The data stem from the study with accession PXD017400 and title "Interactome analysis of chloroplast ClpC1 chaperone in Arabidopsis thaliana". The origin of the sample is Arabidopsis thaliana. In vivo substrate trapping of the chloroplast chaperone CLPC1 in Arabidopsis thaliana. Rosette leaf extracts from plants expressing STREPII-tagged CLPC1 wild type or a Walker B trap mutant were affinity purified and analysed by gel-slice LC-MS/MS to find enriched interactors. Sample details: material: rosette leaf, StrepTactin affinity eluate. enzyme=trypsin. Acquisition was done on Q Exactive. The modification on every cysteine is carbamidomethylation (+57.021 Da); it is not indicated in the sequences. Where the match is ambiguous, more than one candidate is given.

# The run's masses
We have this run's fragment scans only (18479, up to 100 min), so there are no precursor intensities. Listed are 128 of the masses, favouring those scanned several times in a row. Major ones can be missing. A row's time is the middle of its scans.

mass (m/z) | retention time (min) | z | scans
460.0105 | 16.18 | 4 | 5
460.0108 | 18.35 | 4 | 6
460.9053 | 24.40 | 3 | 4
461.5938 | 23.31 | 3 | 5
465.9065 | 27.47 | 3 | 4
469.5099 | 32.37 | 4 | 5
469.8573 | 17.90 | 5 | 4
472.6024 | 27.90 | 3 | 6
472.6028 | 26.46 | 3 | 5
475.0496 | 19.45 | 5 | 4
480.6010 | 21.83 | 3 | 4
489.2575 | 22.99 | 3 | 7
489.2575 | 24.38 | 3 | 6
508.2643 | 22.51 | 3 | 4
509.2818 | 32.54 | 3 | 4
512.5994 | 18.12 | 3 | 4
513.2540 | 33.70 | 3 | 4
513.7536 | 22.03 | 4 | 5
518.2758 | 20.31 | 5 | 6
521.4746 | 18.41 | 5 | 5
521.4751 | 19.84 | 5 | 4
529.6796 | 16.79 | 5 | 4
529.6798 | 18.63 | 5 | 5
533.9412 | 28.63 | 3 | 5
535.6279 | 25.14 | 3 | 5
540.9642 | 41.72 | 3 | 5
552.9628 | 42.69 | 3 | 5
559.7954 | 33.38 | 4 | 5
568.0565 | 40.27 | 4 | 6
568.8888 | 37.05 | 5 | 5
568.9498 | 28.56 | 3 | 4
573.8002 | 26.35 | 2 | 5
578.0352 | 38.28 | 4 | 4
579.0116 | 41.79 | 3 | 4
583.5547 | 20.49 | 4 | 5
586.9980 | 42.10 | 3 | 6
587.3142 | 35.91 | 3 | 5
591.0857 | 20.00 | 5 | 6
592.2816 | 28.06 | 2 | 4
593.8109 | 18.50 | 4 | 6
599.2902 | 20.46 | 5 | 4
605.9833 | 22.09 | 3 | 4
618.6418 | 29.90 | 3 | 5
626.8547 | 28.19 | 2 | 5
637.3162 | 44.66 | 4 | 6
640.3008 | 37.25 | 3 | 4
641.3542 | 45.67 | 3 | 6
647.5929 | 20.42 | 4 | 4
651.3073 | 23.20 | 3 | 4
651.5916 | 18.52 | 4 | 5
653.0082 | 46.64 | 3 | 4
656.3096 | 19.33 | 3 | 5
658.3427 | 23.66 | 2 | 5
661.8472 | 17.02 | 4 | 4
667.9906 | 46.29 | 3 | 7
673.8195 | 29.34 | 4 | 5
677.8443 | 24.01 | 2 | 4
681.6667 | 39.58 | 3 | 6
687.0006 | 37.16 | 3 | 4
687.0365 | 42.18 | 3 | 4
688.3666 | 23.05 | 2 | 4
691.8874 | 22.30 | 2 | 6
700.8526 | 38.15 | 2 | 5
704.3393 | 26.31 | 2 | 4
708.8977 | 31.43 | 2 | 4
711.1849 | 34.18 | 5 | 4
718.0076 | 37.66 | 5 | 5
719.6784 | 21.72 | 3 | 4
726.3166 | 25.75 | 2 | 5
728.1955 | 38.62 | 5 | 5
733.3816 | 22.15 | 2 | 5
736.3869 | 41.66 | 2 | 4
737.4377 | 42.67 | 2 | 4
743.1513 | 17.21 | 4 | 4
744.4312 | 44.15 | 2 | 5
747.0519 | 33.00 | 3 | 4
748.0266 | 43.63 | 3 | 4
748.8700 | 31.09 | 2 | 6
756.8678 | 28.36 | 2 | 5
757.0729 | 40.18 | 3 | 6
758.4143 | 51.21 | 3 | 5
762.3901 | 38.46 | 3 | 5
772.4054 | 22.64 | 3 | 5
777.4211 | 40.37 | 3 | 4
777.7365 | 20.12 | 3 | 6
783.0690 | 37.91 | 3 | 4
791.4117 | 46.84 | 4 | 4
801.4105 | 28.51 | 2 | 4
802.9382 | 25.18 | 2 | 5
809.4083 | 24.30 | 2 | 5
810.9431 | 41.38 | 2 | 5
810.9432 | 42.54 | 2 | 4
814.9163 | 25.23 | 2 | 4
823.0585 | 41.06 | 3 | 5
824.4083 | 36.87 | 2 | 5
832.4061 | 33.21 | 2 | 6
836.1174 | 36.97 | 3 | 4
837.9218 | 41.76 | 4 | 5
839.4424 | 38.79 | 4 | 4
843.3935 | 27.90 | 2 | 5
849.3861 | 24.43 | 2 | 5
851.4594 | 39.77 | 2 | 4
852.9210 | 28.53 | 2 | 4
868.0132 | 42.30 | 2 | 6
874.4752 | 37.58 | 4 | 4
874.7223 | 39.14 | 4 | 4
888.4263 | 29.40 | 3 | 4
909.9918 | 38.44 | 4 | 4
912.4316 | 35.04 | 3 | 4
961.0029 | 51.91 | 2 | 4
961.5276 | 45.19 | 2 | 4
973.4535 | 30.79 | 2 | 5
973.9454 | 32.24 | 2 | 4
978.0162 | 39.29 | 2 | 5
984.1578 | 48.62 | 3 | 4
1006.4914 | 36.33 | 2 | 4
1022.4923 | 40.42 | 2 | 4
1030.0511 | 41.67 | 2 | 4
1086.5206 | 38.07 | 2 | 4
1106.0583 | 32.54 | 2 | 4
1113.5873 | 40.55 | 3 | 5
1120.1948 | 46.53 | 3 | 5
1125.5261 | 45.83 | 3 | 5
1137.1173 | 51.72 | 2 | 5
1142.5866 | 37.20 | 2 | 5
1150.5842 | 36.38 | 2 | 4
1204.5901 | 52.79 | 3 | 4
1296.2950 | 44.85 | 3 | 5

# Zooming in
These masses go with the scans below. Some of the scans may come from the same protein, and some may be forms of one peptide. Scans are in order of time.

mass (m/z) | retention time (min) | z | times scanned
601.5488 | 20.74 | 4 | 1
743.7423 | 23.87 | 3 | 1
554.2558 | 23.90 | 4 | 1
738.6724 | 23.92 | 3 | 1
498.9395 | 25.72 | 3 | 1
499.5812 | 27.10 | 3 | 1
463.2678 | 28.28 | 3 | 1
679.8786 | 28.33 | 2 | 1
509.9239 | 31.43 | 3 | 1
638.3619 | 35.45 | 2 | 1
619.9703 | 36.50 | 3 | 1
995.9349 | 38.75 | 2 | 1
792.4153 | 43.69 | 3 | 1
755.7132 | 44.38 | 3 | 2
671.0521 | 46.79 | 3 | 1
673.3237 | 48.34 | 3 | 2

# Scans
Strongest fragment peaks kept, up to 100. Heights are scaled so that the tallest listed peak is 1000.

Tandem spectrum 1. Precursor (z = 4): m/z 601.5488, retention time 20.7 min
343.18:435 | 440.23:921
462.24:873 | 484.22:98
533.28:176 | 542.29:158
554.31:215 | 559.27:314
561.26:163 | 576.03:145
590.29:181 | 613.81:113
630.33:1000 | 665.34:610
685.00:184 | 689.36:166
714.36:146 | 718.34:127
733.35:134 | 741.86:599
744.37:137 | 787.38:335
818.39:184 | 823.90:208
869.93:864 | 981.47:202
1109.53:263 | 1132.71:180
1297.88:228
Sequence: ARDPPQPAFHHVEYQPAPSMK
Assignment confidence: 90%
From: Shikimate O-hydroxycinnamoyltransferase (HST, Q9FI78)
Fragment annotation:
| m/z | ion |
|---|---|
| 440.23 | b4 |
| 462.24 | y4 |
| 533.28 | y5 |
| 590.29 | int. PAFHH |
| 630.33 | y6 |
| 665.34 | b6 |
| 689.36 | int. PAFHHV |
| 869.93 | y15^2 |

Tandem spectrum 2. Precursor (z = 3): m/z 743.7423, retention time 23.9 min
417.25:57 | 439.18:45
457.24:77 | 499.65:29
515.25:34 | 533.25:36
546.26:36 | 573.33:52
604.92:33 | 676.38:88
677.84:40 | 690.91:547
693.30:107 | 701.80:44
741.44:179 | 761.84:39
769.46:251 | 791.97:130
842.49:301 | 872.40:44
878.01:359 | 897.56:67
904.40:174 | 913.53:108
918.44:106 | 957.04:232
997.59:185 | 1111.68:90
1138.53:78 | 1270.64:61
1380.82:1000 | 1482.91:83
Sequence: ASSASAATTTPATLTKPVGVNVGK
Assignment confidence: 99%
From: Phospho-2-dehydro-3-deoxyheptonate aldolase (At1g22410, Q9SK84)
Fragment annotation:
| m/z | ion |
|---|---|
| 417.25 | y4 |
| 546.26 | b7 |
| 573.33 | y6 |
| 690.91 | y14^2 |
| 741.44 | y15^2 |
| 769.46 | y8 |
| 791.97 | y16^2 |
| 842.49 | y17^2 |
| 878.01 | y18^2 |
| 897.56 | y9 |
| 913.53 | y19^2 |
| 957.04 | y20^2 |
| 1111.68 | y11 |
| 1380.82 | y14 |

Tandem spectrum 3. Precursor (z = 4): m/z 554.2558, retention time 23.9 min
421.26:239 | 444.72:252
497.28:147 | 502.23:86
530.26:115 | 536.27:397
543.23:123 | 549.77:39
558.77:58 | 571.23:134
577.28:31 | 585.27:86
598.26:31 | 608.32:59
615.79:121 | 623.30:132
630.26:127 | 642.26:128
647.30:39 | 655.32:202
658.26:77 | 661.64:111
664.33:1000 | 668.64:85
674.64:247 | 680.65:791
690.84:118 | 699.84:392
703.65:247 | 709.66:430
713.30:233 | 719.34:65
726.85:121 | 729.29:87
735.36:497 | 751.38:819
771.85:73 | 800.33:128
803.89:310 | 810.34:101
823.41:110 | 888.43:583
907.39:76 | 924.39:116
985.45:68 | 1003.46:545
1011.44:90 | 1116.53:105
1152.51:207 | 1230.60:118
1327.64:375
Sequence: SSGDNFHAAPNIDHSQDFVR
Assignment confidence: 99%
From: Alpha-amylase 3, chloroplastic (AMY3, Q94A41)
Fragment annotation:
| m/z | ion |
|---|---|
| 421.26 | y3 |
| 444.72 | y7^2 |
| 502.23 | y8^2 |
| 536.27 | y14^3 |
| 549.77 | y9-H2O^2 |
| 558.77 | y9^2 |
| 577.28 | int. PNIDH |
| 615.79 | y10^2 |
| 623.30 | y16^3 |
| 655.32 | y11-H2O^2 |
| 661.64 | y17^3 |
| 664.33 | y5 |
| 680.65 | y18^3 |
| 690.84 | y12-H2O^2 |
| 699.84 | y12^2 |
| 709.66 | y19^3 |
| 726.85 | y13-NH3^2 |
| 735.36 | y13^2 |
| 751.38 | y6 |
| 803.89 | y14^2 |
| 888.43 | y7 |
| 985.45 | y8-H2O |
| 1003.46 | y8 |
| 1011.44 | b19-H2O^2 |
| 1116.53 | y9 |
| 1230.60 | y10 |
| 1327.64 | y11 |

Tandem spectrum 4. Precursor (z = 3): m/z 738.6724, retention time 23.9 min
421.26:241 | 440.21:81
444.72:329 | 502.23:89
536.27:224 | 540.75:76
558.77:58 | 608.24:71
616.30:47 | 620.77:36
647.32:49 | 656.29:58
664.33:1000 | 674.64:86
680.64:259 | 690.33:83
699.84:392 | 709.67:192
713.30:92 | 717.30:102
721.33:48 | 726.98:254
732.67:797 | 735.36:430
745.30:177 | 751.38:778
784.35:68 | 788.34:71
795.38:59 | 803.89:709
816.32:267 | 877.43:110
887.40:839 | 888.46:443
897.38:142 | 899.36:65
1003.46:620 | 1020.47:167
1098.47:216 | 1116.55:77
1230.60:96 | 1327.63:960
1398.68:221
The same neutral mass as scan 3, in a different charge state and at about the same time. Recurring here: scan 3's y8^2, y9, y9^2, y10, y11, y12^2, y13^2 and y14^2.
Sequence: SSGDNFHAAPNIDHSQDFVR
Assignment confidence: 99%
From: Alpha-amylase 3, chloroplastic (AMY3, Q94A41)
Fragment annotation:
| m/z | ion |
|---|---|
| 421.26 | y3 |
| 444.72 | y7^2 |
| 502.23 | y8^2 |
| 558.77 | y9^2 |
| 608.24 | b6 |
| 647.32 | y5-NH3 |
| 664.33 | y5 |
| 699.84 | y12^2 |
| 732.67 | precursor-H2O^3 |
| 735.36 | y13^2 |
| 745.30 | b7 |
| 751.38 | y6 |
| 795.38 | y14-NH3^2 |
| 803.89 | y14^2 |
| 816.32 | b8 |
| 877.43 | y15^2 |
| 897.38 | b17^2 |
| 1003.46 | y8 |
| 1020.47 | y18^2 |
| 1098.47 | b11 |
| 1116.55 | y9 |
| 1230.60 | y10 |
| 1327.63 | y11 |
| 1398.68 | y12 |

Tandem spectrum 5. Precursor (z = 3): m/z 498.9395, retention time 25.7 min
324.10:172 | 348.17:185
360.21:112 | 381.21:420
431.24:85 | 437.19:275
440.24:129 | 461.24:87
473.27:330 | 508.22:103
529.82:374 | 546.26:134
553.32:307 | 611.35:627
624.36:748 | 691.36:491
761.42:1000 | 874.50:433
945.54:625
Sequence: LCYLALHALQHR
Assignment confidence: 99%
From: Amidophosphoribosyltransferase 2, chloroplastic (ASE2, Q9STG9) (or a close relative)
Fragment annotation:
| m/z | ion |
|---|---|
| 381.21 | y6^2 |
| 437.19 | b3 |
| 440.24 | y3 |
| 473.27 | y8^2 |
| 508.22 | int. CYLA |
| 529.82 | y9^2 |
| 553.32 | y4 |
| 611.35 | y10^2 |
| 624.36 | y5 |
| 691.36 | y11^2 |
| 761.42 | y6 |
| 874.50 | y7 |
| 945.54 | y8 |

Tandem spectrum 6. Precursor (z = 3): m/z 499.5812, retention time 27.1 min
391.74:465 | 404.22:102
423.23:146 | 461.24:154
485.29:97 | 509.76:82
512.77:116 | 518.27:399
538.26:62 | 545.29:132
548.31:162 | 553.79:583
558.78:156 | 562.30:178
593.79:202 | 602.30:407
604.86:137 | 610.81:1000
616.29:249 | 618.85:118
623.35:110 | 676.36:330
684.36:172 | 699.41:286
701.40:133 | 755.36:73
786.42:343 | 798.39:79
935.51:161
Sequence: EFNANNIRDTFR
Assignment confidence: 99%
From: Phospho-2-dehydro-3-deoxyheptonate aldolase (At1g22410, Q9SK84)
Fragment annotation:
| m/z | ion |
|---|---|
| 404.22 | y6^2 |
| 423.23 | y3 |
| 461.24 | y7^2 |
| 509.76 | y8-NH3^2 |
| 518.27 | y8^2 |
| 538.26 | y4 |
| 553.79 | y9^2 |
| 602.30 | y10-NH3^2 |
| 610.81 | y10^2 |
| 676.36 | y5-H2O |
| 684.36 | y11^2 |

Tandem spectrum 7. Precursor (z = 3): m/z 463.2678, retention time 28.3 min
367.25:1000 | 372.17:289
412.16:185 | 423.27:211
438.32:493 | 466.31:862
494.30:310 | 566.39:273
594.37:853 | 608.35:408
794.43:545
Sequence: RPIVQWNAIYK
Assignment confidence: 99%
From: Pentatricopeptide repeat-containing protein At1g02150 (At1g02150, Q8LPS6)
Fragment annotation:
| m/z | ion |
|---|---|
| 367.25 | b3 |
| 372.17 | int. WNA |
| 423.27 | y3 |
| 438.32 | a4 |
| 466.31 | b4 |
| 494.30 | y4 |
| 594.37 | b5 |
| 608.35 | y5 |
| 794.43 | y6 |

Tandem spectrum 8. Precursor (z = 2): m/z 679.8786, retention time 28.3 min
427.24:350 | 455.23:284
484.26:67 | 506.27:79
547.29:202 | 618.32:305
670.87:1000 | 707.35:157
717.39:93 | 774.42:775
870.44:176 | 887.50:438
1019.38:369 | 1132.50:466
Sequence: QPFVIGVAGGAASGK
Assignment confidence: 90%
From: Uridine kinase-like protein 4 (UKL4, O65583) (or a close relative)
Fragment annotation:
| m/z | ion |
|---|---|
| 455.23 | b4-NH3 |
| 547.29 | y7 |
| 618.32 | y8 |
| 670.87 | precursor-H2O^2 |
| 717.39 | y9 |
| 774.42 | y10 |
| 887.50 | y11 |

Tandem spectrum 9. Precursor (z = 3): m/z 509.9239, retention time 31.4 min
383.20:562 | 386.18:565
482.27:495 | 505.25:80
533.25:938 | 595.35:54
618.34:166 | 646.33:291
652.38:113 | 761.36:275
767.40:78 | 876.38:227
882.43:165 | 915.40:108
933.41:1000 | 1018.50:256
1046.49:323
Sequence: RGGDFIDDGLVGGIH
Assignment confidence: 99%
From: Amidophosphoribosyltransferase 2, chloroplastic (ASE2, Q9STG9)
Fragment annotation:
| m/z | ion |
|---|---|
| 383.20 | y4 |
| 386.18 | b4 |
| 482.27 | y5 |
| 505.25 | a5 |
| 533.25 | b5 |
| 595.35 | y6 |
| 618.34 | a6 |
| 646.33 | b6 |
| 652.38 | y7 |
| 761.36 | b7 |
| 767.40 | y8 |
| 876.38 | b8 |
| 882.43 | y9 |
| 915.40 | b9-H2O |
| 933.41 | b9 |
| 1018.50 | a10 |
| 1046.49 | b10 |

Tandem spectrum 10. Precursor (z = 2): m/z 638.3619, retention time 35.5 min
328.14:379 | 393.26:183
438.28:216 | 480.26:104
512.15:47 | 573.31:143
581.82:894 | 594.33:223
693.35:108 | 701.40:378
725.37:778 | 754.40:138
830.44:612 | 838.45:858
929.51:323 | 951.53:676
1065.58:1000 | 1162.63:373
Sequence: IPNLLMNAYVK
Assignment confidence: 99%
From: Pentatricopeptide repeat-containing protein At1g02150 (At1g02150, Q8LPS6)
Fragment annotation:
| m/z | ion |
|---|---|
| 438.28 | b4 |
| 573.31 | y10-NH3^2 |
| 581.82 | y10^2 |
| 594.33 | y5 |
| 725.37 | y6 |
| 838.45 | y7 |
| 951.53 | y8 |
| 1065.58 | y9 |
| 1162.63 | y10 |

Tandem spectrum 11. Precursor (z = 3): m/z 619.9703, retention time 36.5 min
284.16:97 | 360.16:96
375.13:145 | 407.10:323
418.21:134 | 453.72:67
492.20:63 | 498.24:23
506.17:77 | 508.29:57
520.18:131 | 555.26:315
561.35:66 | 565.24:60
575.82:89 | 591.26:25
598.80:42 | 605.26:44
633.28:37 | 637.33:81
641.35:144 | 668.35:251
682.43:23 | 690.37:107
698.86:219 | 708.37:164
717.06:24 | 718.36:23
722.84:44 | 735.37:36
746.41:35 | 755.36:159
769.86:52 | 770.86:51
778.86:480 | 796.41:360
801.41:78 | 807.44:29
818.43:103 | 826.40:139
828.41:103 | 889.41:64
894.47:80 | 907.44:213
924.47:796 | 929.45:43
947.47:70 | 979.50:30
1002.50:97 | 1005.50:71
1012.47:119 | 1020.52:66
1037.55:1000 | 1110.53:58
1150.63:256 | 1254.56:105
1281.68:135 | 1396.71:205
Sequence: TTVCDMIIQQLHDQR
Assignment confidence: 99%
From: Uridine kinase-like protein 4 (UKL4, O65583)
Fragment annotation:
| m/z | ion |
|---|---|
| 360.16 | int. DMI |
| 418.21 | y3 |
| 506.17 | int. VCDM |
| 555.26 | y4 |
| 575.82 | y9^2 |
| 668.35 | y5 |
| 698.86 | y11^2 |
| 778.86 | y12^2 |
| 796.41 | y6 |
| 828.41 | y13^2 |
| 907.44 | y7-NH3 |
| 924.47 | y7 |
| 929.45 | precursor^2 |
| 1020.52 | y8-NH3 |
| 1037.55 | y8 |
| 1150.63 | y9 |
| 1281.68 | y10 |
| 1396.71 | y11 |

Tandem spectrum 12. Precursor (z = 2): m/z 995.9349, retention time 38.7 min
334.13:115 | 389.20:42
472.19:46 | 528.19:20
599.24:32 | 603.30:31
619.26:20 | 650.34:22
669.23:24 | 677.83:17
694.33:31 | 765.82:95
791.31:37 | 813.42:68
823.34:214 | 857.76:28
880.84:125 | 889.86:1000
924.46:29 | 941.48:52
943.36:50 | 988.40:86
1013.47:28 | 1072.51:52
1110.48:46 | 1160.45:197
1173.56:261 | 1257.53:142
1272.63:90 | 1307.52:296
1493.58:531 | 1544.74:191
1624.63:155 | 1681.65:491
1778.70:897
Sequence: VIPGMGEFGDRYFGTDDD
Assignment confidence: 90%
From: Uridine kinase-like protein 4 (UKL4, O65583)
Fragment annotation:
| m/z | ion |
|---|---|
| 619.26 | int. PGMGEF |
| 669.23 | y6 |
| 889.86 | y16^2 |
| 988.40 | y8 |
| 1160.45 | y10 |
| 1307.52 | y11 |
| 1493.58 | y13 |
| 1624.63 | y14 |
| 1681.65 | y15 |
| 1778.70 | y16 |

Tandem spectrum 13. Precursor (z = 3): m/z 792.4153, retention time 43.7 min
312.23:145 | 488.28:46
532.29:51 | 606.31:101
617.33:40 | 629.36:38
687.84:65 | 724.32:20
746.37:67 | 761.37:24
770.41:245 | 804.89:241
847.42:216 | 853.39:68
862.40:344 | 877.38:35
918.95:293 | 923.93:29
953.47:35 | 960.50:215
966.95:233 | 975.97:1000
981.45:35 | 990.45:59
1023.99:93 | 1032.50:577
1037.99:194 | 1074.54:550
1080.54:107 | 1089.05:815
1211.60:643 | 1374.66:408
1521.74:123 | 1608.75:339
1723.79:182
Sequence: VVLINLDSFYHNLTEEELAR
Assignment confidence: 99%
From: Uridine kinase-like protein 4 (UKL4, O65583)
Fragment annotation:
| m/z | ion |
|---|---|
| 312.23 | b3 |
| 488.28 | y4 |
| 606.31 | y10^2 |
| 617.33 | y5 |
| 687.84 | y11^2 |
| 746.37 | y6 |
| 761.37 | y12^2 |
| 804.89 | y13^2 |
| 847.42 | y7 |
| 853.39 | y14-H2O^2 |
| 862.40 | y14^2 |
| 918.95 | y15^2 |
| 960.50 | y8 |
| 966.95 | y16-H2O^2 |
| 975.97 | y16^2 |
| 1023.99 | y17-NH3^2 |
| 1032.50 | y17^2 |
| 1074.54 | y9 |
| 1080.54 | y18-NH3^2 |
| 1089.05 | y18^2 |
| 1211.60 | y10 |
| 1374.66 | y11 |
| 1521.74 | y12 |
| 1608.75 | y13 |
| 1723.79 | y14 |

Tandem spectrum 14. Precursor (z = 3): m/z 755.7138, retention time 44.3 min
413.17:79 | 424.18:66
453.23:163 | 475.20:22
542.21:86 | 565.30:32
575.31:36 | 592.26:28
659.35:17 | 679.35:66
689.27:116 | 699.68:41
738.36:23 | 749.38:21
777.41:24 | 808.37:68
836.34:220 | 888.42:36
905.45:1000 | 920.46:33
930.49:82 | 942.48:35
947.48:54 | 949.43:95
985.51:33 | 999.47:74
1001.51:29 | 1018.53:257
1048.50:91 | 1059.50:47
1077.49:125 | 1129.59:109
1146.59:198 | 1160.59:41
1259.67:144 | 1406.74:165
Sequence: GIPDAEEFFLQLPENFKDR
Assignment confidence: 99%
From: Pentatricopeptide repeat-containing protein At1g02150 (At1g02150, Q8LPS6)
Fragment annotation:
| m/z | ion |
|---|---|
| 424.18 | int. EFF |
| 453.23 | y7^2 |
| 565.30 | y4 |
| 679.35 | y5 |
| 689.27 | int. PDAEEF |
| 777.41 | y12^2 |
| 888.42 | y7-NH3 |
| 905.45 | y7 |
| 999.47 | y16^2 |
| 1001.51 | y8-NH3 |
| 1018.53 | y8 |
| 1146.59 | y9 |
| 1259.67 | y10 |
| 1406.74 | y11 |

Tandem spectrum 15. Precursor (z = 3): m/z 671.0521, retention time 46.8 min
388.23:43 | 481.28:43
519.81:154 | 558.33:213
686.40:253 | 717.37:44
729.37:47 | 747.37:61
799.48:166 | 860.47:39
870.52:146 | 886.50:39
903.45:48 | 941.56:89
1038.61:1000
Sequence: TSIMSAVGLLPAALQGINVR
Assignment confidence: 90%
From: Glucose-6-phosphate isomerase 1, chloroplastic (PGI1, Q8H103)
Fragment annotation:
| m/z | ion |
|---|---|
| 388.23 | y3 |
| 481.28 | int. PAALQ |
| 519.81 | y10^2 |
| 558.33 | y5 |
| 686.40 | y6 |
| 729.37 | b8-H2O |
| 747.37 | b8 |
| 799.48 | y7 |
| 860.47 | b9 |
| 870.52 | y8 |
| 941.56 | y9 |
| 1038.61 | y10 |

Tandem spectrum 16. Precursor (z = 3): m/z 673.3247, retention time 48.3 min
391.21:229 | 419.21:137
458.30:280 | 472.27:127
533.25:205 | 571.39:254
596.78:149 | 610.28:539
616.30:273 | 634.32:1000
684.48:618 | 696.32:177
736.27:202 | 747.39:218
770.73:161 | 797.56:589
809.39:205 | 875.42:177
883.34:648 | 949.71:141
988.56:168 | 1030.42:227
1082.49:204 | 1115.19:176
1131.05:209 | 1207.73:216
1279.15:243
Sequence: GIPDAEEFFLQLPENFK plus an aluminium ion in place of three protons (+23.958 Da), site not determined
Assignment confidence: 40%
Close rivals: something unlisted - 60%
From: Pentatricopeptide repeat-containing protein At1g02150 (At1g02150, Q8LPS6), if the peptide is right
Fragment annotation:
| m/z | ion |
|---|---|
| 616.30 | y5-H2O |
| 634.32 | y5 |
| 736.27 | b7 |
| 747.39 | y6 |
| 883.34 | b8 |
| 988.56 | y8 |
| 1030.42 | b9 |

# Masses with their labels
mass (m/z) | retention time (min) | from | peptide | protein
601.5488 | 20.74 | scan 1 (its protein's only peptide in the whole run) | ARDPPQPAFHHVEYQPAPSMK | HST (rests on one peptide)
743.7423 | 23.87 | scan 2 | ASSASAATTTPATLTKPVGVNVGK | Phospho-2-dehydro-3-deoxyheptonate aldolase (Q9SK84)
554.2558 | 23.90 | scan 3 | SSGDNFHAAPNIDHSQDFVR | AMY3
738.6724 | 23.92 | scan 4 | SSGDNFHAAPNIDHSQDFVR | AMY3
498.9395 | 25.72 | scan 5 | LCYLALHALQHR | ASE2 (or a close relative)
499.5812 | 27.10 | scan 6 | EFNANNIRDTFR | Phospho-2-dehydro-3-deoxyheptonate aldolase (Q9SK84)
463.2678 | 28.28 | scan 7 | RPIVQWNAIYK | At1g02150
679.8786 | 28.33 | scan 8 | QPFVIGVAGGAASGK | UKL4 (or a close relative)
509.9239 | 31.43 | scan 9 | RGGDFIDDGLVGGIH | ASE2
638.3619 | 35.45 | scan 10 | IPNLLMNAYVK | At1g02150
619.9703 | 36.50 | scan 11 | TTVCDMIIQQLHDQR | UKL4
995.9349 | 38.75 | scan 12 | VIPGMGEFGDRYFGTDDD | UKL4
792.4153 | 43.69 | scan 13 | VVLINLDSFYHNLTEEELAR | UKL4
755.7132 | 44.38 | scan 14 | GIPDAEEFFLQLPENFKDR | At1g02150
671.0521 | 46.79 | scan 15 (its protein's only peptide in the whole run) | TSIMSAVGLLPAALQGINVR | PGI1 (rests on one peptide)
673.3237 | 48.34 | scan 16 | GIPDAEEFFLQLPENFK + an aluminium ion in place of three protons (+23.958 Da) (site open) (only a guess) | At1g02150, if the peptide is right

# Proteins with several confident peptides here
- Scans 2 and 6: 2 peptides of Phospho-2-dehydro-3-deoxyheptonate aldolase (At1g22410, Q9SK84). These scans cover residues 49-72 and 145-156 of its 527 residues.
- Scans 5 and 9: 2 peptides of Amidophosphoribosyltransferase 2, chloroplastic (ASE2, Q9STG9). These scans cover residues 101-112 and 539-553 of its 561 residues. 1 of the peptides could also come from a close relative.
- Scans 7, 10 and 14: 3 peptides of Pentatricopeptide repeat-containing protein At1g02150 (At1g02150, Q8LPS6). These scans cover residues 61-71, 151-169 and 382-392 of its 524 residues. Scan 16 may belong here too.
- Scans 8, 11, 12 and 13: 4 peptides of Uridine kinase-like protein 4 (UKL4, O65583). These scans cover residues 48-97 and 452-469 of its 469 residues. 1 of the peptides could also come from a close relative.